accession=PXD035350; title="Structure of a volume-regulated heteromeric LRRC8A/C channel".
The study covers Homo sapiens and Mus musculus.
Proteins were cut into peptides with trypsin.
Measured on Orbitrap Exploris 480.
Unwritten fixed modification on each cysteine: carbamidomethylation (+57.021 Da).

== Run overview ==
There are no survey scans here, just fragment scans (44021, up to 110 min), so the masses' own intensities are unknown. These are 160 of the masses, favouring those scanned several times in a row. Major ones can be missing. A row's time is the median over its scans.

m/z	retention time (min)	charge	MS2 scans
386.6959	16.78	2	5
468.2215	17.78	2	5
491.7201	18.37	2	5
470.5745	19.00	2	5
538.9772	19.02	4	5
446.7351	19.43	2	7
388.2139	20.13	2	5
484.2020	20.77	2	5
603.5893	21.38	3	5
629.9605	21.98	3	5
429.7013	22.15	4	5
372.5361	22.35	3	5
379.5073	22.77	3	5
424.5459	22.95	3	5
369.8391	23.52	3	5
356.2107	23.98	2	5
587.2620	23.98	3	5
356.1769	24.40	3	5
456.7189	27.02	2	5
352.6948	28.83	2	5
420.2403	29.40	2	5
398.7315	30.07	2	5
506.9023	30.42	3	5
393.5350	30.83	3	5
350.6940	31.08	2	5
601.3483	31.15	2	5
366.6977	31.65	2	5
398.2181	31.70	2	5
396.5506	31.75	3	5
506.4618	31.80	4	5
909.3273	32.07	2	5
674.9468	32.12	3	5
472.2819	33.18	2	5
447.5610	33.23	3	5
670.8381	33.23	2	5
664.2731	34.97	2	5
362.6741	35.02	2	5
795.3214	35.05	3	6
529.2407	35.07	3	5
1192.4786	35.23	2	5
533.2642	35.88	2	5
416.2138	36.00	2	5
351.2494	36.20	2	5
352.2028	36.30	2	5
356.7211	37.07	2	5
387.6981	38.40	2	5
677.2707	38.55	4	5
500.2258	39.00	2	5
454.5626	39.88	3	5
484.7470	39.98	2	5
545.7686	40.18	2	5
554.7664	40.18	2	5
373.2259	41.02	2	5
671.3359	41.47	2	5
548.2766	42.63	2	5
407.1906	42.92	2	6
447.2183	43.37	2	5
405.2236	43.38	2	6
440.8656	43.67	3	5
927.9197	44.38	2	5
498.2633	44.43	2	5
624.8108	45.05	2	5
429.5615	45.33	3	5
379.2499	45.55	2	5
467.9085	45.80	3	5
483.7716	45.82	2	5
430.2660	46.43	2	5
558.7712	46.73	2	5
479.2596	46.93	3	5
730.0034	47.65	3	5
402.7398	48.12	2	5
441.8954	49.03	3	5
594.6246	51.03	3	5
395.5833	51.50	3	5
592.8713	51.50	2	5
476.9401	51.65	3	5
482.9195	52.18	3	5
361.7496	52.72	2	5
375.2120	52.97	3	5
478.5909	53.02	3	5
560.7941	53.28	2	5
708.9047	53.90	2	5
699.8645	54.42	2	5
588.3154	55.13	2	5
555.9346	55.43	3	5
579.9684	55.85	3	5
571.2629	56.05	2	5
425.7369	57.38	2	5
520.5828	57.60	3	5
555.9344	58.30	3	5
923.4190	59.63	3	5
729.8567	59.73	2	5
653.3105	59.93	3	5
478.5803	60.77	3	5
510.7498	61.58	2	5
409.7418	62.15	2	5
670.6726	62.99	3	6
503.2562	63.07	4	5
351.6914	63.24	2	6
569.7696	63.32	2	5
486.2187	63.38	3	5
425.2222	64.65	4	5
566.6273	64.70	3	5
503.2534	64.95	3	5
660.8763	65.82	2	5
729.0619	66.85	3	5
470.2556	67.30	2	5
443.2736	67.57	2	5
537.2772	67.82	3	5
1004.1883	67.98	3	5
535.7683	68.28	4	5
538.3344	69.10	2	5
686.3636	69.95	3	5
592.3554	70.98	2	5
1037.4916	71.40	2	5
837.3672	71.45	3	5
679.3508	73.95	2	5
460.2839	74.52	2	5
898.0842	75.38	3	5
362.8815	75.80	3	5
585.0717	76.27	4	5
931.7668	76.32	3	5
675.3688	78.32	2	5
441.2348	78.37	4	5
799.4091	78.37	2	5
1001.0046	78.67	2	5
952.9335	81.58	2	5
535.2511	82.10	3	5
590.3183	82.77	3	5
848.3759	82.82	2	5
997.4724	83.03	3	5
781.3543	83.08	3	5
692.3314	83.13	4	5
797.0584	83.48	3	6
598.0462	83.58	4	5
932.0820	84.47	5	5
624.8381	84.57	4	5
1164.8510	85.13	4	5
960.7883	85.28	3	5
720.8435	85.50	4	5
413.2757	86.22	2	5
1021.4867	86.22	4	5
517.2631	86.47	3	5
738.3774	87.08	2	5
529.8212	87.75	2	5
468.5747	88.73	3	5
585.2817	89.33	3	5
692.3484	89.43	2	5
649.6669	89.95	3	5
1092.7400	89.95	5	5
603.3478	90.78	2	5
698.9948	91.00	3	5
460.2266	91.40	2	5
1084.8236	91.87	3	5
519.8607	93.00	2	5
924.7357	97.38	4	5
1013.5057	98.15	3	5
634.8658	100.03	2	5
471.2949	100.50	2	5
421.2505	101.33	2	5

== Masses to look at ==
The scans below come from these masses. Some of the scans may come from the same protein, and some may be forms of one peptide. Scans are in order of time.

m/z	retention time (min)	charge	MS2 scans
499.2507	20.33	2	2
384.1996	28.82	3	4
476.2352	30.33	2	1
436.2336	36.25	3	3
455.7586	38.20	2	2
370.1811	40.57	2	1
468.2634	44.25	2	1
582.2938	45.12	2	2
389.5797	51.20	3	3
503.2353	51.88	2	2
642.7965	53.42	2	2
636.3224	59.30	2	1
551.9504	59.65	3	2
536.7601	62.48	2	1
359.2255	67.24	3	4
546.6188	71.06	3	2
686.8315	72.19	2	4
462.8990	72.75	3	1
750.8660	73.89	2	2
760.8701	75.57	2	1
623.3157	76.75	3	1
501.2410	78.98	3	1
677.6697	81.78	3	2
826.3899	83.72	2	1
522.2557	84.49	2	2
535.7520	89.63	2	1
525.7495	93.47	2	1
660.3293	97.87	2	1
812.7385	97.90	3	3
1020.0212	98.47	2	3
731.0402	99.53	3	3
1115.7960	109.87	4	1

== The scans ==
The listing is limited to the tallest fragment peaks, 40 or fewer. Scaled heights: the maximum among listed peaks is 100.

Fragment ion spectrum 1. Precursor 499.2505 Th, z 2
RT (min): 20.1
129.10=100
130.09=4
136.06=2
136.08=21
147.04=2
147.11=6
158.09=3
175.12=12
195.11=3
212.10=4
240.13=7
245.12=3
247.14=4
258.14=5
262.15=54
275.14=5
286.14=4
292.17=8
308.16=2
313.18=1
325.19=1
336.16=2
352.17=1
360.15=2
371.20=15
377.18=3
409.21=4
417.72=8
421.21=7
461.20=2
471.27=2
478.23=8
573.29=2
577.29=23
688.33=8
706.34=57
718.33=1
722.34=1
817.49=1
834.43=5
Fragment assignments:
136.08  imm Y
158.09  y(1)-NH3
175.12  y(1)
240.13  internal KE-H2O
245.12  y(2)-NH3
258.14  internal KE
262.15  y(2)
275.14  b(2)-NH3
292.17  b(2)
360.15  y(3)-NH3
377.18  y(3)
409.21  y(7)-NH3^2
417.72  y(7)^2
421.21  b(3)
461.20  y(4)-NH3
478.23  y(4)
577.29  y(5)
688.33  y(6)-H2O
706.34  y(6)
834.43  y(7)
Proposed peptide: YKEVTDSR (confidence 0.99)
Source protein: Acetyl-CoA carboxylase 1 (ACACA, Q13085) (or a close relative)

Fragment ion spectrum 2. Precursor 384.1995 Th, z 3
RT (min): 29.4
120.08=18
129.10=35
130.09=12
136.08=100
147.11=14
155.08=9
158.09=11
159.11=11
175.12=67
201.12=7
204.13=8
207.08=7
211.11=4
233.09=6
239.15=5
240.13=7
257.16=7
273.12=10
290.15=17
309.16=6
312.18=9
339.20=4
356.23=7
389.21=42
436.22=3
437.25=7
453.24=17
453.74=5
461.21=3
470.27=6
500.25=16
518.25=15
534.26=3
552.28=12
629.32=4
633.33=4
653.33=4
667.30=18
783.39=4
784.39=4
Fragment assignments:
120.08  b(2)-H2O^2
136.08  imm Y
158.09  y(1)-NH3
175.12  y(1)
239.15  b(2)-H2O
240.13  b(2)-NH3
257.16  b(2)
273.12  y(2)-NH3
290.15  y(2)
339.20  b(3)-NH3
356.23  b(3)
389.21  y(3)
453.24  b(4)-NH3
470.27  b(4)
500.25  y(4)-H2O
518.25  y(4)
633.33  b(5)
Proposed peptide: KQVNYEVDR (confidence 0.99)
Source protein: Acetyl-CoA carboxylase 1 (ACACA, Q13085)

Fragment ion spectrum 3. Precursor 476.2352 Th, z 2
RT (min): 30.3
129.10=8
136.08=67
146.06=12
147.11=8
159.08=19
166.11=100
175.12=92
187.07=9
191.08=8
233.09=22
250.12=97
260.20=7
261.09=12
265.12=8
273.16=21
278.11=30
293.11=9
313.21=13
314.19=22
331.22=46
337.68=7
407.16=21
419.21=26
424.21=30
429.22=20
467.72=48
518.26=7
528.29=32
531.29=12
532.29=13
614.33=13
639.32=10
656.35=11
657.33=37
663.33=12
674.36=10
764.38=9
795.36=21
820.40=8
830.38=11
Fragment assignments:
136.08  imm Y
175.12  y(1)
250.12  a(2)
261.09  b(2)-NH3
265.12  internal YE-CO
273.16  y(4)^2
278.11  b(2)
293.11  internal YE
313.21  y(2)-H2O
314.19  y(2)-NH3
331.22  y(2)
337.68  y(5)^2
407.16  b(3)
419.21  y(6)^2
429.22  y(3)-NH3
467.72  prec-NH3^2
528.29  y(4)-NH3
656.35  y(5)-H2O
657.33  y(5)-NH3
674.36  y(5)
820.40  y(6)-NH3
Proposed peptide: NYEVDRR (confidence 0.99)
Source protein: Acetyl-CoA carboxylase 1 (ACACA, Q13085)

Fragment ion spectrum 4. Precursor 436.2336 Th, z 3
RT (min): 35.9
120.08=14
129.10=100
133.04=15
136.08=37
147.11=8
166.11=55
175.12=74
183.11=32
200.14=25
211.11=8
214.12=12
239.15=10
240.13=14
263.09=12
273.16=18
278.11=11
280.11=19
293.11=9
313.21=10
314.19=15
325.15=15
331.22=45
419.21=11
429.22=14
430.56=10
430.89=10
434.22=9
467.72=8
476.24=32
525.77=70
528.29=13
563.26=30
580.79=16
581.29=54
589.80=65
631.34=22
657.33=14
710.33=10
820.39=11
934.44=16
Against scan 3, the neutral mass is about 355.22 Da heavier. The peaks in common include scan 3's y(1), y(2), y(4)^2 and y(6)^2.
Fragment assignments:
120.08  b(2)-H2O^2
136.08  imm Y
166.11  y(2)^2
175.12  y(1)
214.12  internal VN
239.15  b(2)-H2O
240.13  b(2)-NH3
273.16  y(4)^2
278.11  internal NY
293.11  internal YE
313.21  y(2)-H2O
314.19  y(2)-NH3
331.22  y(2)
419.21  y(6)^2
429.22  y(3)-NH3
430.56  prec-NH3^3
430.89  prec-NH3^3 M+1
467.72  y(7)-NH3^2
476.24  y(7)^2
525.77  y(8)^2
528.29  y(4)-NH3
580.79  y(9)-H2O^2
581.29  y(9)-NH3^2
589.80  y(9)^2
657.33  y(5)-NH3
820.39  y(6)-NH3
934.44  y(7)-NH3
Proposed peptide: KQVNYEVDRR (confidence 0.99)
Source protein: Acetyl-CoA carboxylase 1 (ACACA, Q13085)

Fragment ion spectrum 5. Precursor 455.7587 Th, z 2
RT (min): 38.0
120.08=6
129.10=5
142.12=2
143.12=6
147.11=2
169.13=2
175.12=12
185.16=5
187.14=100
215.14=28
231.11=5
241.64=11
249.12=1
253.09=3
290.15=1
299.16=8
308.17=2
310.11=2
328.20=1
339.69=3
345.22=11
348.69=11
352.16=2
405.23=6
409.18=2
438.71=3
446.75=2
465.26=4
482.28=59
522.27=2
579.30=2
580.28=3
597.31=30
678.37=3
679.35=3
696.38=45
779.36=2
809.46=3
Fragment assignments:
175.12  y(1)
187.14  a(2)
215.14  b(2)
241.64  y(4)^2
253.09  internal DH
290.15  y(5)-H2O^2
299.16  y(5)^2
308.17  internal HGI
310.11  internal DHG
328.20  y(3)-NH3
339.69  y(6)-H2O^2
345.22  y(3)
348.69  y(6)^2
352.16  internal VDH
405.23  y(7)^2
409.18  internal VDHG
446.75  prec-H2O^2
465.26  y(4)-NH3
482.28  y(4)
579.30  y(5)-H2O
580.28  y(5)-NH3
597.31  y(5)
678.37  y(6)-H2O
679.35  y(6)-NH3
696.38  y(6)
809.46  y(7)
Proposed peptide: TLVDHGIR (confidence 0.99)
Source protein: Acetyl-CoA carboxylase 1 (ACACA, Q13085)

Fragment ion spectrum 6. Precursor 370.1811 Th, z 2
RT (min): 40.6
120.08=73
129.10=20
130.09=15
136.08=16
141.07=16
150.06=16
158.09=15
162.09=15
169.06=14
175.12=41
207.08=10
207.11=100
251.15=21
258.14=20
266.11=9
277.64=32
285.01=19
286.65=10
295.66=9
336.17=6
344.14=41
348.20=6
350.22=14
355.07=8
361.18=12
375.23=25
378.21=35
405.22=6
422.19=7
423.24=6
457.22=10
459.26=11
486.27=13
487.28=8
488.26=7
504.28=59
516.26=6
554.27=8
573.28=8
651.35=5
Fragment assignments:
150.06  y(1)
158.09  a(2)
169.06  b(2)-NH3
207.08  y(2)
258.14  b(5)-H2O^2
266.11  b(3)-NH3
277.64  y(5)^2
286.65  b(6)-H2O^2
295.66  b(6)^2
344.14  y(3)
348.20  internal PLH
361.18  prec-H2O^2
378.21  b(4)-H2O
405.22  internal GPLH
457.22  y(4)
516.26  b(5)-NH3
554.27  y(5)
573.28  b(6)-NH3
Proposed peptide: QGPLHGM (confidence 0.99)
Source protein: Acetyl-CoA carboxylase 1 (ACACA, Q13085)

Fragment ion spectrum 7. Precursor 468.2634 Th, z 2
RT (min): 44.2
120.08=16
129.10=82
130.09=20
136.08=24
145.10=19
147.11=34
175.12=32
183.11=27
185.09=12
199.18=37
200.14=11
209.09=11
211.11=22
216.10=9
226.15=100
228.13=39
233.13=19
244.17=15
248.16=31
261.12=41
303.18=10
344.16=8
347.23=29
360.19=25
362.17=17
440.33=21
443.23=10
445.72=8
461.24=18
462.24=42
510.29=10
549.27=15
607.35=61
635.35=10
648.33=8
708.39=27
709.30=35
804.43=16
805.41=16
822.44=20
Fragment assignments:
129.10  y(1)-H2O
130.09  y(1)-NH3
136.08  imm Y
147.11  y(1)
200.14  a(2)
211.11  b(2)-NH3
228.13  b(2)
248.16  y(2)
344.16  internal TPY-H2O
347.23  y(3)
360.19  internal PYV
362.17  internal TPY
461.24  internal TPYV
510.29  y(4)
607.35  y(5)
708.39  y(6)
804.43  y(7)-H2O
805.41  y(7)-NH3
822.44  y(7)
Proposed peptide: INTPYVTK (confidence 0.99)
Source protein: Acetyl-CoA carboxylase 1 (ACACA, Q13085) (or a close relative)

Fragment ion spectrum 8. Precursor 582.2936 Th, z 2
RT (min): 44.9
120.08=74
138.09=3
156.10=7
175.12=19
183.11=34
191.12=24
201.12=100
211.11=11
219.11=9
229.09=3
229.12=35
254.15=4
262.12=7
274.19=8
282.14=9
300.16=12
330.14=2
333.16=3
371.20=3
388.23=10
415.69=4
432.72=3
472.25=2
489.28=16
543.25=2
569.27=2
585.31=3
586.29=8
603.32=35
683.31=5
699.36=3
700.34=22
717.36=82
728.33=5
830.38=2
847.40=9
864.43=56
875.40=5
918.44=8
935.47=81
Fragment assignments:
120.08  imm F
175.12  y(1)
191.12  internal AF-CO
201.12  a(2)
211.11  b(2)-H2O
219.11  internal AF
229.09  internal NN
229.12  b(2)
262.12  internal FN
274.19  y(2)
282.14  b(3)-H2O
300.16  b(3)
330.14  internal NNT
333.16  internal AFN
371.20  y(3)-NH3
388.23  y(3)
432.72  y(7)^2
472.25  y(4)-NH3
489.28  y(4)
543.25  b(5)-H2O
585.31  y(5)-H2O
586.29  y(5)-NH3
603.32  y(5)
699.36  y(6)-H2O
700.34  y(6)-NH3
717.36  y(6)
847.40  y(7)-NH3
864.43  y(7)
918.44  y(8)-NH3
935.47  y(8)
Proposed peptide: EVAFNNTNVR (confidence 0.99)
Source protein: Acetyl-CoA carboxylase 1 (ACACA, Q13085)

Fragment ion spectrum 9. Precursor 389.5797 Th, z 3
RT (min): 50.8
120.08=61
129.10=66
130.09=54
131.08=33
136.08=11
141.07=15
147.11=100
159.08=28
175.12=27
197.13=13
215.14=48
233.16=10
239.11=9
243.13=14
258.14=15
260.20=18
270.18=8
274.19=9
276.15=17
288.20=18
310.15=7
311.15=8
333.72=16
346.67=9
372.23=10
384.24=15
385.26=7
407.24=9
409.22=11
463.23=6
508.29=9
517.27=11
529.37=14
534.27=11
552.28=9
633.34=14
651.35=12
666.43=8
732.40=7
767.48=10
Fragment assignments:
175.12  y(1)
197.13  b(2)-H2O
215.14  b(2)
288.20  y(2)
385.26  y(3)
Proposed peptide: LTPTGKAIPIR (confidence 0.90)
Source protein: Acetyl-CoA carboxylase 1 (ACACA, Q13085)

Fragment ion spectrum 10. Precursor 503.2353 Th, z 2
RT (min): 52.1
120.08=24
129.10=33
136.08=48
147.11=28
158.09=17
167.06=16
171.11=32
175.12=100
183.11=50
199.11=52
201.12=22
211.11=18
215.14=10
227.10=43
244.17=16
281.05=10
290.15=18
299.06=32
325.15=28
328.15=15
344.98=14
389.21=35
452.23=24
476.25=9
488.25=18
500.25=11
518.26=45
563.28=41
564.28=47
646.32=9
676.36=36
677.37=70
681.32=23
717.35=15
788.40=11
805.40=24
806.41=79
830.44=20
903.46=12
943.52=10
Compared with scan 2, this peptide measures about 145.12 Da lighter. The peaks in common include scan 2's y(1), y(2), y(3) and y(4). Shifted by that mass: that scan's b(3) to 211.11 (b(2) here), b(4) to 325.15 (b(3) here).
Fragment assignments:
136.08  imm Y
158.09  y(1)-NH3
175.12  y(1)
183.11  a(2)
211.11  b(2)
290.15  y(2)
325.15  b(3)
389.21  y(3)
500.25  y(4)-H2O
518.26  y(4)
681.32  y(5)
Proposed peptide: (pyro)-QVNYEVDR (confidence 0.99)
Source protein: Acetyl-CoA carboxylase 1 (ACACA, Q13085)

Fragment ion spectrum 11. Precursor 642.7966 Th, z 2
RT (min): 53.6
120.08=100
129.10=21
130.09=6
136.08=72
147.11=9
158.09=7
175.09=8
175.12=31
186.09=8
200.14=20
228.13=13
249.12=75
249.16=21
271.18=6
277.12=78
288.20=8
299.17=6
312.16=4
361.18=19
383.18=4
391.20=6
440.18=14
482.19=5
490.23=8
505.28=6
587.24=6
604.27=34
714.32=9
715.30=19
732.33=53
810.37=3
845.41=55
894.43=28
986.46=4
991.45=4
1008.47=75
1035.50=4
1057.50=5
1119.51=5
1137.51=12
Fragment assignments:
120.08  imm F
136.08  imm Y
158.09  y(1)-NH3
175.12  y(1)
249.12  a(2)
277.12  b(2)
361.18  y(3)
440.18  b(3)
490.23  y(4)
587.24  y(5)-NH3
604.27  y(5)
714.32  y(6)-H2O
715.30  y(6)-NH3
732.33  y(6)
845.41  y(7)
991.45  y(8)-NH3
1008.47  y(8)
1119.51  y(9)-H2O
1137.51  y(9)
Proposed peptide: FEYLQNEGER (confidence 0.99)
Source protein: Acetyl-CoA carboxylase 1 (ACACA, Q13085) (or a close relative)

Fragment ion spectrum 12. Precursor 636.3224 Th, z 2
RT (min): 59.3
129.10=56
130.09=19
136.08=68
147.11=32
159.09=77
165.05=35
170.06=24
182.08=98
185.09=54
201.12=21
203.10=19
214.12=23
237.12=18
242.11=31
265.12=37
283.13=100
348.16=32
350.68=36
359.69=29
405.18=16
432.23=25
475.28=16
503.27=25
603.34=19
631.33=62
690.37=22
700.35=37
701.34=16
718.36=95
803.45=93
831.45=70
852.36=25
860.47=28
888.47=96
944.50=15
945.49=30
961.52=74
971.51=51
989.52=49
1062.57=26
Fragment assignments:
136.08  imm Y
182.08  y(1)
185.09  internal TT-H2O
201.12  internal SL
203.10  internal TT
265.12  y(2)-H2O
283.13  y(2)
350.68  b(6)-H2O^2
359.69  b(6)^2
432.23  b(3)
475.28  a(4)
503.27  b(4)
603.34  a(5)
631.33  b(5)
690.37  a(6)
700.35  b(6)-H2O
701.34  b(6)-NH3
718.36  b(6)
803.45  a(7)
831.45  b(7)
860.47  a(8)
888.47  b(8)
961.52  a(9)
971.51  b(9)-H2O
989.52  b(9)
Proposed peptide: RFQAQSLGTTY (confidence 0.99)
Source protein: Acetyl-CoA carboxylase 1 (ACACA, Q13085) (or a close relative)

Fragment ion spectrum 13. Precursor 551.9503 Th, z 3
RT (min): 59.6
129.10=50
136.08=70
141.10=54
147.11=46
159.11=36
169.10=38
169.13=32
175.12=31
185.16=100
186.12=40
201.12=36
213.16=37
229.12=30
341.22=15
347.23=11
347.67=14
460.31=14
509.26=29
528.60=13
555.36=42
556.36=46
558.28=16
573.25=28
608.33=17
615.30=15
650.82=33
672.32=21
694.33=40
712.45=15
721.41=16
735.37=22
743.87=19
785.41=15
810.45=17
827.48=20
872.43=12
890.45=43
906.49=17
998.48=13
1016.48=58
Fragment assignments:
175.12  y(1)
185.16  a(2)
213.16  b(2)
509.26  y(4)-CH4SO
573.25  y(4)
608.33  y(5)-CH4SO
672.32  y(5)
721.41  y(6)-CH4SO
785.41  y(6)
906.49  y(8)-CH4SO
Proposed peptide: LVLDDQGQLVHM(ox)NR (confidence 0.90)
Source protein: Acetyl-CoA carboxylase 1 (ACACA, Q13085)

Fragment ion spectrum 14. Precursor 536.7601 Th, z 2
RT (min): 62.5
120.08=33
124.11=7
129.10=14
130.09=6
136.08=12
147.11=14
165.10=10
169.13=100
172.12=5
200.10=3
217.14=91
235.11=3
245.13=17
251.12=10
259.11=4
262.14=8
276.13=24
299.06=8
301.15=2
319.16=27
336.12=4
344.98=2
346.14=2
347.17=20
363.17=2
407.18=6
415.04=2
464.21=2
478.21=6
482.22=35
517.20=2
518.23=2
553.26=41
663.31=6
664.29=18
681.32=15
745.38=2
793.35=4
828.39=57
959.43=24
Fragment assignments:
120.08  imm F
129.10  y(1)-H2O
130.09  y(1)-NH3
136.08  imm Y
147.11  y(1)
200.10  internal QA
217.14  a(2)
235.11  internal AY
245.13  b(2)
262.14  y(2)
276.13  internal FQ
301.15  y(3)-H2O
319.16  y(3)
336.12  internal YGD
347.17  internal FQA
363.17  internal QAY
464.21  y(4)-H2O
478.21  internal MFQA
482.22  y(4)
553.26  y(5)
663.31  y(6)-H2O
664.29  y(6)-NH3
681.32  y(6)
828.39  y(7)
959.43  y(8)
Proposed peptide: IMFQAYGDK (confidence 0.99)
Source protein: Acetyl-CoA carboxylase 1 (ACACA, Q13085)

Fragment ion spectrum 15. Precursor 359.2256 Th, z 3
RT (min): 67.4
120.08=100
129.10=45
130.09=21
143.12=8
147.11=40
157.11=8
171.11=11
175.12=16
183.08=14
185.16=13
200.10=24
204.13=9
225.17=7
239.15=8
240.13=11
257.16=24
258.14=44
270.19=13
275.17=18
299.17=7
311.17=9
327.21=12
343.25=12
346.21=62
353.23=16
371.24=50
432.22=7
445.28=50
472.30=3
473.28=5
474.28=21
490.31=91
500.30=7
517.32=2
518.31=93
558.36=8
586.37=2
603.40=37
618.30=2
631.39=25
Fragment assignments:
120.08  imm F
129.10  y(1)-H2O
130.09  y(1)-NH3
143.12  internal VA-CO
147.11  y(1)
171.11  internal VA
200.10  internal AQ
257.16  y(2)-H2O
258.14  y(2)-NH3
270.19  b(2)
275.17  y(2)
299.17  internal VAQ
343.25  a(3)
346.21  y(3)
353.23  b(3)-H2O
371.24  b(3)
445.28  y(4)
490.31  a(4)
500.30  b(4)-H2O
518.31  b(4)
558.36  y(5)
603.40  a(5)
631.39  b(5)
Proposed peptide: RLTFLVAQK (confidence 0.99)
Source protein: Acetyl-CoA carboxylase 1 (ACACA, Q13085)

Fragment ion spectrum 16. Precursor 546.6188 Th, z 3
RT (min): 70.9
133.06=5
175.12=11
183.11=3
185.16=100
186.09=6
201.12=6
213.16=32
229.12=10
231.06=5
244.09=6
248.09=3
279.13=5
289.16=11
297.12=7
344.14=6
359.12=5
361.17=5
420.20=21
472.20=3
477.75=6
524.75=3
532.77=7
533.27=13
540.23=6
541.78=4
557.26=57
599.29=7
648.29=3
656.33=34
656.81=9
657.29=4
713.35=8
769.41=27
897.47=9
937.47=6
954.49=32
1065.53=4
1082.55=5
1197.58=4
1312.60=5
Relative to scan 13, this peptide measures about 15.99 Da lighter. Shared peaks include scan 13's b(2) and y(1). Moved by the same mass: scan 13's y(4) to 557.26, y(5) to 656.33, y(6) to 769.41.
Fragment assignments:
175.12  y(1)
185.16  a(2)
186.09  internal QG
201.12  internal LD-CO
213.16  b(2)
229.12  internal LD
231.06  internal DD
244.09  internal DQ
279.13  y(4)^2
289.16  y(2)
344.14  internal LDD
359.12  internal DDQ
420.20  y(3)
472.20  internal LDDQ
477.75  y(8)^2
533.27  y(9)-NH3^2
540.23  y(4)-NH3
541.78  y(9)^2
557.26  y(4)
599.29  y(10)^2
648.29  y(11)-NH3^2
656.33  y(5)
656.81  y(11)^2
713.35  y(12)^2
769.41  y(6)
897.47  y(7)
937.47  y(8)-NH3
954.49  y(8)
1065.53  y(9)-NH3
1082.55  y(9)
1197.58  y(10)
1312.60  y(11)
Proposed peptide: LVLDDQGQLVHMNR (confidence 0.99)
Source protein: Acetyl-CoA carboxylase 1 (ACACA, Q13085)

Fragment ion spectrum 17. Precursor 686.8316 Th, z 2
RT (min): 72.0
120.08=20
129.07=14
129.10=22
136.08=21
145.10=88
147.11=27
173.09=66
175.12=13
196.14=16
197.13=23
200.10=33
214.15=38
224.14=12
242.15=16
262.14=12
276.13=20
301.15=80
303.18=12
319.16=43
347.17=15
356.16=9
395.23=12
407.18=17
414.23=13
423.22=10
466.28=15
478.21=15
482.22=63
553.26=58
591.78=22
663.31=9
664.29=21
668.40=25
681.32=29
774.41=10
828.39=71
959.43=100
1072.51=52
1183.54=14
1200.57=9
Against scan 14, the neutral mass is about 300.14 Da heavier. Recurring here: that scan's y(1), y(2), y(3), y(4), y(5), y(6), y(7) and y(8).
Fragment assignments:
120.08  imm F
129.10  y(1)-H2O
136.08  imm Y
145.10  a(2)
147.11  y(1)
173.09  b(2)
200.10  internal AQ
214.15  internal QI-CO
242.15  internal QI
262.14  y(2)
276.13  internal FQ
301.15  b(3)
319.16  y(3)
347.17  internal FQA
407.18  internal MFQ
414.23  b(4)
478.21  internal MFQA
482.22  y(4)
553.26  y(5)
591.78  y(10)-H2O^2
663.31  y(6)-H2O
664.29  y(6)-NH3
681.32  y(6)
828.39  y(7)
959.43  y(8)
1072.51  y(9)
1183.54  y(10)-NH3
1200.57  y(10)
Proposed peptide: TAQIMFQAYGDK (confidence 0.99)
Source protein: Acetyl-CoA carboxylase 1 (ACACA, Q13085)

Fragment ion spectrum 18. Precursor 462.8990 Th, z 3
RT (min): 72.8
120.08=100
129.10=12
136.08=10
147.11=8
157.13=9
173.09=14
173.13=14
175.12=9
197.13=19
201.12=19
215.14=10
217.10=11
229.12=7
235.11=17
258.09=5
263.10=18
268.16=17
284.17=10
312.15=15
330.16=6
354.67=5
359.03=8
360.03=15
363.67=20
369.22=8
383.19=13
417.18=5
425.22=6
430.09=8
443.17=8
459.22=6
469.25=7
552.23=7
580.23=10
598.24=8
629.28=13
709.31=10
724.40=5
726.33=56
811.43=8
Fragment assignments:
120.08  imm F
129.10  y(1)-H2O
147.11  y(1)
173.09  internal TA
197.13  internal LT-H2O
201.12  internal DL-CO
215.14  internal LT
229.12  internal DL
235.11  a(2)
258.09  internal PC
263.10  b(2)
284.17  y(2)
312.15  internal DLT-H2O
330.16  internal DLT
363.67  y(6)^2
443.17  internal PCAN
459.22  b(4)-H2O
469.25  y(4)
580.23  internal PCANH
629.28  y(5)
709.31  y(6)-NH3
726.33  y(6)
Proposed peptide: FDLTAIPCANHK (confidence 0.99)
Source protein: Acetyl-CoA carboxylase 1 (ACACA, Q13085)

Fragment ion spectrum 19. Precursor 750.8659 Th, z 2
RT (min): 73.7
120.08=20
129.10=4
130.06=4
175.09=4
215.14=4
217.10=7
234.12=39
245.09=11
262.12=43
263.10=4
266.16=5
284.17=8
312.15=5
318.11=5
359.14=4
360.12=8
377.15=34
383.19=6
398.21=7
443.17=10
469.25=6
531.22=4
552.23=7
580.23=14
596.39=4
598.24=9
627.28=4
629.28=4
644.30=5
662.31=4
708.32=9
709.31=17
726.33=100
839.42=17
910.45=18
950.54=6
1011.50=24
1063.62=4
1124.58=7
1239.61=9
Against scan 18, this peptide measures about 114.04 Da heavier. The peaks in common include that scan's y(2), y(4), y(5) and y(6). Shifted by that mass: scan 18's b(2) to 377.15 (b(3) here).
Fragment assignments:
120.08  imm F
129.10  y(1)-H2O
215.14  internal LT
234.12  a(2)
245.09  b(2)-NH3
262.12  b(2)
263.10  internal FD
266.16  y(2)-H2O
284.17  y(2)
359.14  b(3)-H2O
360.12  b(3)-NH3
377.15  b(3)
398.21  y(3)
443.17  internal PCAN
469.25  y(4)
580.23  internal PCANH
629.28  y(5)
644.30  b(6)-H2O
662.31  b(6)
709.31  y(6)-NH3
726.33  y(6)
839.42  y(7)
910.45  y(8)
1011.50  y(9)
1124.58  y(10)
1239.61  y(11)
Proposed peptide: NFDLTAIPCANHK (confidence 0.99)
Source protein: Acetyl-CoA carboxylase 1 (ACACA, Q13085)

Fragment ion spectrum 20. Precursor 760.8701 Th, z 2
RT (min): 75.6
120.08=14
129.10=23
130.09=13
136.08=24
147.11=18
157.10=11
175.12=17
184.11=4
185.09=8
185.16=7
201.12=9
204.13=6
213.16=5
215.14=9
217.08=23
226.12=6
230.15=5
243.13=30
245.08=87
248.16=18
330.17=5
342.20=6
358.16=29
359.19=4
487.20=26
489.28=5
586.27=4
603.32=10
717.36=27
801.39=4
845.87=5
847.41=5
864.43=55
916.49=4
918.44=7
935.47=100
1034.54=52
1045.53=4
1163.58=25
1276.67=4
Relative to scan 8, the neutral mass is about 357.15 Da heavier. Recurring here: scan 8's y(1), y(4), y(5), y(6), y(7) and y(8). Moved by the same mass: scan 8's b(2) to 586.27 (b(5) here).
Fragment assignments:
120.08  imm F
175.12  y(1)
215.14  internal EL-CO
217.08  a(2)
243.13  internal EL
245.08  b(2)
330.17  a(3)
342.20  internal LEV
358.16  b(3)
487.20  b(4)
489.28  y(4)
586.27  b(5)
603.32  y(5)
717.36  y(6)
847.41  y(7)-NH3
864.43  y(7)
918.44  y(8)-NH3
935.47  y(8)
1034.54  y(9)
1163.58  y(10)
1276.67  y(11)
Proposed peptide: DELEVAFNNTNVR (confidence 0.99)
Source protein: Acetyl-CoA carboxylase 1 (ACACA, Q13085)

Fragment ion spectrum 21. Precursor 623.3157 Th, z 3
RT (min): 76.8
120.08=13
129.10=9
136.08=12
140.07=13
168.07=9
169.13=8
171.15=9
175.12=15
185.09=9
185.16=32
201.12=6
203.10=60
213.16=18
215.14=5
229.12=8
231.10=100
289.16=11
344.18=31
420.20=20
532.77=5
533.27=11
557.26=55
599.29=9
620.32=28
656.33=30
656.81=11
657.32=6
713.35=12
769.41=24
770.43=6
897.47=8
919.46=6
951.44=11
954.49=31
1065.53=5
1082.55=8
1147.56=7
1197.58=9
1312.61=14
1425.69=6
Against scan 16, the neutral mass is about 230.09 Da heavier. Shared peaks include that scan's y(7), y(8), y(9), y(10), y(10)^2, y(11), y(11)^2 and y(12)^2.
Fragment assignments:
175.12  y(1)
185.16  internal LV-CO
201.12  internal LD-CO
203.10  a(2)
213.16  internal LV
229.12  internal LD
231.10  b(2)
289.16  y(2)
344.18  b(3)
420.20  y(3)
533.27  y(9)-NH3^2
557.26  y(4)
599.29  y(10)^2
656.33  y(5)
656.81  y(11)^2
713.35  y(12)^2
769.41  y(6)
897.47  y(7)
954.49  y(8)
1065.53  y(9)-NH3
1082.55  y(9)
1197.58  y(10)
1312.61  y(11)
1425.69  y(12)
Proposed peptide: TELVLDDQGQLVHMNR (confidence 0.99)
Source protein: Acetyl-CoA carboxylase 1 (ACACA, Q13085)

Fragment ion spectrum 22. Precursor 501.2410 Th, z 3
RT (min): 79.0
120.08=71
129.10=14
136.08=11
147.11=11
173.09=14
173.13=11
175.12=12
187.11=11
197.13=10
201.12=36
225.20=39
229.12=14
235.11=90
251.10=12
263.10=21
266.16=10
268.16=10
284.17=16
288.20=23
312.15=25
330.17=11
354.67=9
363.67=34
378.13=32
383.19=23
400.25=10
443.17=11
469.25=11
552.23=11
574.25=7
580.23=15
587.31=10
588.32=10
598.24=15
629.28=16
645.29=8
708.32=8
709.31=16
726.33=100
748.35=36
Against scan 19, the neutral mass is about 0.98 Da heavier. Shared peaks include scan 19's y(2), y(4), y(5) and y(6). Shifted by that mass: scan 19's b(2) to 263.10, b(3) to 378.13.
Fragment assignments:
120.08  imm F
129.10  y(1)-H2O
147.11  y(1)
173.09  internal TA
201.12  internal DL-CO
229.12  internal DL
235.11  a(2)
263.10  b(2)
266.16  y(2)-H2O
284.17  y(2)
312.15  internal DLT-H2O
330.17  internal DLT
363.67  y(6)^2
378.13  b(3)
443.17  internal PCAN
469.25  y(4)
574.25  b(5)-H2O
580.23  internal PCANH
629.28  y(5)
645.29  b(6)-H2O
709.31  y(6)-NH3
726.33  y(6)
Proposed peptide: N(deam)FDLTAIPCANHK (confidence 0.98)
Source protein: Acetyl-CoA carboxylase 1 (ACACA, Q13085)

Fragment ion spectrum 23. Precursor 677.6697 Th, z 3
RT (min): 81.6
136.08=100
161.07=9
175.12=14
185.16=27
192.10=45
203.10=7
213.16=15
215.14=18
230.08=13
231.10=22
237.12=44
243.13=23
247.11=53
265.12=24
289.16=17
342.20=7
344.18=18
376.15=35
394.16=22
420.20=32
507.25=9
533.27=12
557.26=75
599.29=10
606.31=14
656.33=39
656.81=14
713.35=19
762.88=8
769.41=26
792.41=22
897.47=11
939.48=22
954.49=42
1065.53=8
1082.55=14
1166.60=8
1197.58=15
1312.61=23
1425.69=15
Against scan 21, this peptide measures about 163.06 Da heavier. Shared peaks include that scan's y(8), y(9), y(10), y(10)^2, y(11), y(11)^2, y(12) and y(12)^2. Moved by the same mass: that scan's b(2) to 394.16 (b(3) here), b(3) to 507.25 (b(4) here).
Fragment assignments:
136.08  imm Y
175.12  y(1)
185.16  internal LV-CO
203.10  internal TE-CO
213.16  internal LV
215.14  internal EL-CO
231.10  internal TE
237.12  a(2)
243.13  internal EL
247.11  b(2)-H2O
265.12  b(2)
289.16  y(2)
342.20  internal ELV
344.18  internal TEL
376.15  b(3)-H2O
394.16  b(3)
420.20  y(3)
507.25  b(4)
533.27  y(9)-NH3^2
557.26  y(4)
599.29  y(10)^2
606.31  b(5)
656.33  y(5)
656.81  y(11)^2
713.35  y(12)^2
762.88  y(13)^2
769.41  y(6)
897.47  y(7)
954.49  y(8)
1065.53  y(9)-NH3
1082.55  y(9)
1197.58  y(10)
1312.61  y(11)
1425.69  y(12)
Proposed peptide: YTELVLDDQGQLVHMNR (confidence 0.99)
Source protein: Acetyl-CoA carboxylase 1 (ACACA, Q13085)

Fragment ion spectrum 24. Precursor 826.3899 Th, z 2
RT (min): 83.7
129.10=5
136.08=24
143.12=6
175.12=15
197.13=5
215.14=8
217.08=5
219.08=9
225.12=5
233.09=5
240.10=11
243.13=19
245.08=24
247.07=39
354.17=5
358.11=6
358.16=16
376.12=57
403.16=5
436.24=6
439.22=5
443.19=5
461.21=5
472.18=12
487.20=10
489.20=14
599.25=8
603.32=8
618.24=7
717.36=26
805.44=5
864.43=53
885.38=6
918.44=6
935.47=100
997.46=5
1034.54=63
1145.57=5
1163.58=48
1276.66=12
Relative to scan 20, the neutral mass is about 131.04 Da heavier. Shared peaks include that scan's y(1), y(5), y(6), y(7), y(8), y(9), y(10) and y(11). Shifted by that mass: scan 20's b(2) to 376.12 (b(3) here), b(3) to 489.20 (b(4) here), b(4) to 618.24 (b(5) here).
Fragment assignments:
175.12  y(1)
215.14  internal EL-CO
217.08  internal DE-CO
219.08  a(2)
225.12  internal EL-H2O
243.13  internal EL
245.08  internal DE
247.07  b(2)
358.11  b(3)-H2O
358.16  internal DEL
376.12  b(3)
461.21  a(4)
487.20  internal DELE
489.20  b(4)
603.32  y(5)
618.24  b(5)
717.36  y(6)
864.43  y(7)
918.44  y(8)-NH3
935.47  y(8)
1034.54  y(9)
1145.57  y(10)-H2O
1163.58  y(10)
1276.66  y(11)
Proposed peptide: MDELEVAFNNTNVR (confidence 0.99)
Source protein: Acetyl-CoA carboxylase 1 (ACACA, Q13085)

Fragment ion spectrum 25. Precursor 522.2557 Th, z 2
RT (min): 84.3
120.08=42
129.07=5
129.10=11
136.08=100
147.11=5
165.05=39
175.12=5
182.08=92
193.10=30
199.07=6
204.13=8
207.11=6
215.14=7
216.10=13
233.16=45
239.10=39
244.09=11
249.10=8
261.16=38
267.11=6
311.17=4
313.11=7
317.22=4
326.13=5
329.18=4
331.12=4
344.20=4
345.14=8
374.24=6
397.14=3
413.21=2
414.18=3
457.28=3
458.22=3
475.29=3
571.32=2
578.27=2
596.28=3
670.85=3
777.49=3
Fragment assignments:
120.08  imm F
136.08  imm Y
182.08  y(1)
215.14  internal LT
216.10  internal TN
233.16  a(2)
239.10  y(2)
244.09  internal NE
261.16  b(2)
311.17  internal LTN-H2O
313.11  internal NES-H2O
326.13  y(3)
329.18  internal LTN
331.12  internal NES
345.14  internal TNE
374.24  b(3)
457.28  b(4)-H2O
458.22  internal LTNE
475.29  b(4)
571.32  b(5)-H2O
Proposed peptide: LFLTNESGY (confidence 0.50) / LFITNESGY (confidence 0.50)
The I/L forms fit the peaks equally well.
Source protein: Acetyl-CoA carboxylase 1 (ACACA, Q13085) (or a close relative)

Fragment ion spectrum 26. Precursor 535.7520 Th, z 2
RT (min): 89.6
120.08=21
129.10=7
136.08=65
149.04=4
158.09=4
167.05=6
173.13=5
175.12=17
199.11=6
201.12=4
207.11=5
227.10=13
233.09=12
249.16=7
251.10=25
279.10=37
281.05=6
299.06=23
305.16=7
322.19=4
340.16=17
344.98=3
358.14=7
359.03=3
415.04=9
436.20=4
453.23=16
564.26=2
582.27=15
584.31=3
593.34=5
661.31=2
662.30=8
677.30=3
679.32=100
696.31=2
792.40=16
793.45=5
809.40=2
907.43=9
Fragment assignments:
120.08  imm F
136.08  imm Y
158.09  y(1)-NH3
175.12  y(1)
199.11  internal PE-CO
227.10  internal PE
251.10  a(2)
279.10  b(2)
305.16  y(2)-NH3
322.19  y(2)
340.16  y(5)^2
358.14  internal PEM
436.20  y(3)-NH3
453.23  y(3)
564.26  y(4)-H2O
582.27  y(4)
661.31  y(5)-H2O
662.30  y(5)-NH3
679.32  y(5)
792.40  y(6)
907.43  y(7)
Proposed peptide: YDIPEMFR (confidence 0.99)
Source protein: Acetyl-CoA carboxylase 1 (ACACA, Q13085)

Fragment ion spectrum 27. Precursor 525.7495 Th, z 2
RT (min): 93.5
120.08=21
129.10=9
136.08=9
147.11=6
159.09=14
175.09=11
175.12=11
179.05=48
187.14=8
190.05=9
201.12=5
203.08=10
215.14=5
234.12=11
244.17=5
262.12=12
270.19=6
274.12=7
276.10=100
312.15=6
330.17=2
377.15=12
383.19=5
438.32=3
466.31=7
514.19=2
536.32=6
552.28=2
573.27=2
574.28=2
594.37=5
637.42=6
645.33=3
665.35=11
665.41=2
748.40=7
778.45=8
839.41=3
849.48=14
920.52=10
Relative to scan 19, this peptide measures about 450.23 Da lighter. Recurring here: scan 19's b(2) and b(3). Moved by the same mass: that scan's y(5) to 179.05 (y(1) here), y(6) to 276.10 (y(2) here).
Fragment assignments:
120.08  imm F
179.05  y(1)
187.14  internal LT-CO
215.14  internal LT
234.12  a(2)
262.12  b(2)
276.10  y(2)
312.15  internal DLT-H2O
330.17  internal DLT
377.15  b(3)
573.27  b(5)-H2O
Proposed peptide: NFDLTAIPC (confidence 0.95)
Source protein: Acetyl-CoA carboxylase 1 (ACACA, Q13085)

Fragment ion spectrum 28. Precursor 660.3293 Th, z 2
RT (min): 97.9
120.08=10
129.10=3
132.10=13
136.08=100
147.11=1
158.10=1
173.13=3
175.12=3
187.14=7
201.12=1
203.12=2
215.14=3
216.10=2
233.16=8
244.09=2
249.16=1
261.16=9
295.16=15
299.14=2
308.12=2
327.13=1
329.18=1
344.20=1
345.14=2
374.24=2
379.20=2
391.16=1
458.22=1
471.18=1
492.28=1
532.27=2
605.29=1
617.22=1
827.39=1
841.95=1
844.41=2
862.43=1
Fragment assignments:
120.08  imm F
132.10  y(1)
136.08  imm Y
187.14  internal LT-CO
215.14  internal LT
216.10  internal TN
233.16  a(2)
244.09  internal NE
261.16  b(2)
295.16  y(2)
299.14  internal YY-CO
308.12  internal SGY
327.13  internal YY
329.18  internal LTN
345.14  internal TNE
374.24  b(3)
458.22  internal LTNE
471.18  internal SGYY
862.43  b(8)
Proposed peptide: LFLTNESGYYL (confidence 0.50) / LFITNESGYYL (confidence 0.50)
The I/L forms fit the peaks equally well.
Source protein: Acetyl-CoA carboxylase 1 (ACACA, Q13085) (or a close relative)

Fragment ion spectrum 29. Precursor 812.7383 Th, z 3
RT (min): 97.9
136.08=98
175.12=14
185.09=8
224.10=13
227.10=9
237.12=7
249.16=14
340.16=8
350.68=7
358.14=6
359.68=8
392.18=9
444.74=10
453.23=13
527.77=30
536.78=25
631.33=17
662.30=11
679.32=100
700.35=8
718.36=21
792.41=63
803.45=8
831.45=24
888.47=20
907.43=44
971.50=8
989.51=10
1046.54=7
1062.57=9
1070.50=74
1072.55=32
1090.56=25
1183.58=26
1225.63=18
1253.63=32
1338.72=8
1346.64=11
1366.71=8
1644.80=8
Relative to scan 12, this peptide measures about 1164.56 Da heavier. The peaks in common include that scan's b(5), b(6), b(6)^2, b(7), b(8) and b(9). Moved by the same mass: that scan's y(1) to 1346.64 (y(10) here).
Fragment assignments:
136.08  imm Y
175.12  y(1)
227.10  internal PE
340.16  y(5)^2
350.68  b(6)-H2O^2
358.14  internal PEM
359.68  b(6)^2
392.18  internal IYD
444.74  b(8)^2
453.23  y(3)
536.78  b(10)-H2O^2
631.33  b(5)
662.30  y(5)-NH3
679.32  y(5)
700.35  b(6)-H2O
718.36  b(6)
792.41  y(6)
803.45  a(7)
831.45  b(7)
888.47  b(8)
907.43  y(7)
971.50  b(9)-H2O
989.51  b(9)
1062.57  a(10)
1070.50  y(8)
1072.55  b(10)-H2O
1090.56  b(10)
1183.58  y(9)
1225.63  a(11)
1253.63  b(11)
1338.72  a(12)
1346.64  y(10)
1366.71  b(12)
1644.80  b(14)
Proposed peptide: RFQAQSLGTTYIYDIPEMFR (confidence 0.99)
Source protein: Acetyl-CoA carboxylase 1 (ACACA, Q13085)

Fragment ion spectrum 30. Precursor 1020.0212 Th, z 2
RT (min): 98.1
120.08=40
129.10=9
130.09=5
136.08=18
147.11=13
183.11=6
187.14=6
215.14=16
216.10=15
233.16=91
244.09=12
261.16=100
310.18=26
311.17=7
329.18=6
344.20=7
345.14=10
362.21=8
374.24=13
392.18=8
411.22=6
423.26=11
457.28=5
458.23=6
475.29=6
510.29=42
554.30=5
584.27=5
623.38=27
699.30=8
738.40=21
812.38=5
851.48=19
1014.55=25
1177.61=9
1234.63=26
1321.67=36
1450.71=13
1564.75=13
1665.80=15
Fragment assignments:
120.08  imm F
129.10  y(1)-H2O
130.09  y(1)-NH3
136.08  imm Y
147.11  y(1)
187.14  internal LT-CO
215.14  internal LT
216.10  internal TN
233.16  a(2)
244.09  internal NE
261.16  b(2)
310.18  y(2)
311.17  internal LTN-H2O
329.18  internal LTN
344.20  internal FLT-H2O
345.14  internal TNE
362.21  internal FLT
374.24  b(3)
392.18  internal YLD
423.26  y(3)
457.28  b(4)-H2O
458.23  internal LTNE
475.29  b(4)
510.29  y(4)
623.38  y(5)
738.40  y(6)
851.48  y(7)
1014.55  y(8)
1177.61  y(9)
1234.63  y(10)
1321.67  y(11)
1450.71  y(12)
1564.75  y(13)
1665.80  y(14)
Proposed peptide: LFLTNESGYYLDISLYK (confidence 0.50) / LFITNESGYYLDISLYK (confidence 0.50)
The I/L forms fit the peaks equally well.
Source protein: Acetyl-CoA carboxylase 1 (ACACA, Q13085) (or a close relative)

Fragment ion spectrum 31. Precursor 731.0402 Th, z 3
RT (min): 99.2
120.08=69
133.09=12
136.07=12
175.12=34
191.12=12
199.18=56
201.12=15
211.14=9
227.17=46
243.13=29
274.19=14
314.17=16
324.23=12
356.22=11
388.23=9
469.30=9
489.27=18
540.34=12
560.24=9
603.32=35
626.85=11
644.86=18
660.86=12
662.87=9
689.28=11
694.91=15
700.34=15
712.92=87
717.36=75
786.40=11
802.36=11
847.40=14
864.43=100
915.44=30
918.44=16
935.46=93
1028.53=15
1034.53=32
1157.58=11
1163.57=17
Relative to scan 24, the neutral mass is about 539.33 Da heavier. Shared peaks include that scan's y(1), y(5), y(6), y(7), y(8), y(9) and y(10). Moved by the same mass: scan 24's b(2) to 786.40 (b(7) here), b(3) to 915.44 (b(8) here), b(4) to 1028.53 (b(9) here), b(5) to 1157.58 (b(10) here).
Fragment assignments:
120.08  imm F
175.12  y(1)
199.18  a(2)
227.17  b(2)
243.13  internal LE
274.19  y(2)
314.17  internal LEA
356.22  internal LLE
388.23  y(3)
469.30  b(4)
489.27  y(4)
540.34  b(5)
603.32  y(5)
700.34  y(6)-NH3
717.36  y(6)
786.40  b(7)
847.40  y(7)-NH3
864.43  y(7)
915.44  b(8)
918.44  y(8)-NH3
935.46  y(8)
1028.53  b(9)
1034.53  y(9)
1157.58  b(10)
1163.57  y(10)
Proposed peptide: LLLEAMDELEVAFNNTNVR (confidence 0.99)
Source protein: Acetyl-CoA carboxylase 1 (ACACA, Q13085)

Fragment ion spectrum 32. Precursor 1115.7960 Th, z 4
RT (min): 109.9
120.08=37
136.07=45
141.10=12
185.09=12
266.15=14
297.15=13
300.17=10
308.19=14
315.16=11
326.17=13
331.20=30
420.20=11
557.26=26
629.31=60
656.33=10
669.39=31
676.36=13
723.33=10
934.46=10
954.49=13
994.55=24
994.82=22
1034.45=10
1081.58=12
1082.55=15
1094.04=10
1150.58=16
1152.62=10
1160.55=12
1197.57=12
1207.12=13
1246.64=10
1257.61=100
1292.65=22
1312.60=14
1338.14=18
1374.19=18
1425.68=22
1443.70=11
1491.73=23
Relative to scan 23, the neutral mass is about 2429.17 Da heavier. Recurring here: scan 23's y(3), y(4), y(5), y(8), y(9), y(10), y(11) and y(12).
Fragment assignments:
120.08  imm F
136.07  imm Y
300.17  b(2)
308.19  internal PPL
420.20  y(3)
557.26  y(4)
656.33  y(5)
934.46  y(16)^2
954.49  y(8)
994.82  y(26)^3
1034.45  b(9)
1082.55  y(9)
1197.57  y(10)
1312.60  y(11)
1338.14  y(23)^2
1425.68  y(12)
1491.73  y(26)^2
Proposed peptide: LWESMSTQAFLPSPPLPSDMLTYTELVLDDQGQLVHMNR (confidence 0.90)
Source protein: Acetyl-CoA carboxylase 1 (ACACA, Q13085)

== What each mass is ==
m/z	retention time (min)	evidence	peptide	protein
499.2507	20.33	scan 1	YKEVTDSR	ACACA (or a close relative)
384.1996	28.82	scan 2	KQVNYEVDR	ACACA
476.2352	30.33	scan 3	NYEVDRR	ACACA
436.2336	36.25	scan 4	KQVNYEVDRR	ACACA
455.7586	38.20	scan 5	TLVDHGIR	ACACA
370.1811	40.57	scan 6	QGPLHGM	ACACA
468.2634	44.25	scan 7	INTPYVTK	ACACA (or a close relative)
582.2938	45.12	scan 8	EVAFNNTNVR	ACACA
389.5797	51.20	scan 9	LTPTGKAIPIR	ACACA
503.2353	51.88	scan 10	(pyro)-QVNYEVDR	ACACA
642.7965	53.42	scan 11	FEYLQNEGER	ACACA (or a close relative)
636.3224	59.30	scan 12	RFQAQSLGTTY	ACACA (or a close relative)
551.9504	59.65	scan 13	LVLDDQGQLVHM(ox)NR	ACACA
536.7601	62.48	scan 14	IMFQAYGDK	ACACA
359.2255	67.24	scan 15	RLTFLVAQK	ACACA
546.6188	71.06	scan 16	LVLDDQGQLVHMNR	ACACA
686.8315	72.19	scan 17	TAQIMFQAYGDK	ACACA
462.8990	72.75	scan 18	FDLTAIPCANHK	ACACA
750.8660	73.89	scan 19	NFDLTAIPCANHK	ACACA
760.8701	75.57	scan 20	DELEVAFNNTNVR	ACACA
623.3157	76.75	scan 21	TELVLDDQGQLVHMNR	ACACA
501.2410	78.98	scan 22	N(deam)FDLTAIPCANHK	ACACA
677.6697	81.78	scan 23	YTELVLDDQGQLVHMNR	ACACA
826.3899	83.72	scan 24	MDELEVAFNNTNVR	ACACA
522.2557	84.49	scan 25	LFLTNESGY (I or L uncertain)	ACACA (or a close relative)
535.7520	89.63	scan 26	YDIPEMFR	ACACA
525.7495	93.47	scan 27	NFDLTAIPC	ACACA
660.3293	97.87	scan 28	LFLTNESGYYL (I or L uncertain)	ACACA (or a close relative)
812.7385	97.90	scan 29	RFQAQSLGTTYIYDIPEMFR	ACACA
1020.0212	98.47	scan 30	LFLTNESGYYLDISLYK (I or L uncertain)	ACACA (or a close relative)
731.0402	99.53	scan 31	LLLEAMDELEVAFNNTNVR	ACACA
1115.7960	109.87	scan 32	LWESMSTQAFLPSPPLPSDMLTYTELVLDDQGQLVHMNR	ACACA

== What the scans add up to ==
- Scans 1, 2, 3, 4, 5, 6, 7, 8, 9, 10, 11, 12, 13, 14, 15, 16, 17, 18, 19, 20, 21, 22, 23, 24, 25, 26, 27, 28, 29, 30, 31 and 32: 30 peptides of Acetyl-CoA carboxylase 1 (ACACA, Q13085). These scans cover residues 1318-1334, 1338-1347, 1388-1400, 1439-1467, 1519-1571, 1573-1580, 1587-1606 and 1612-1650 of its 2346 residues. 7 of the peptides could also come from a close relative.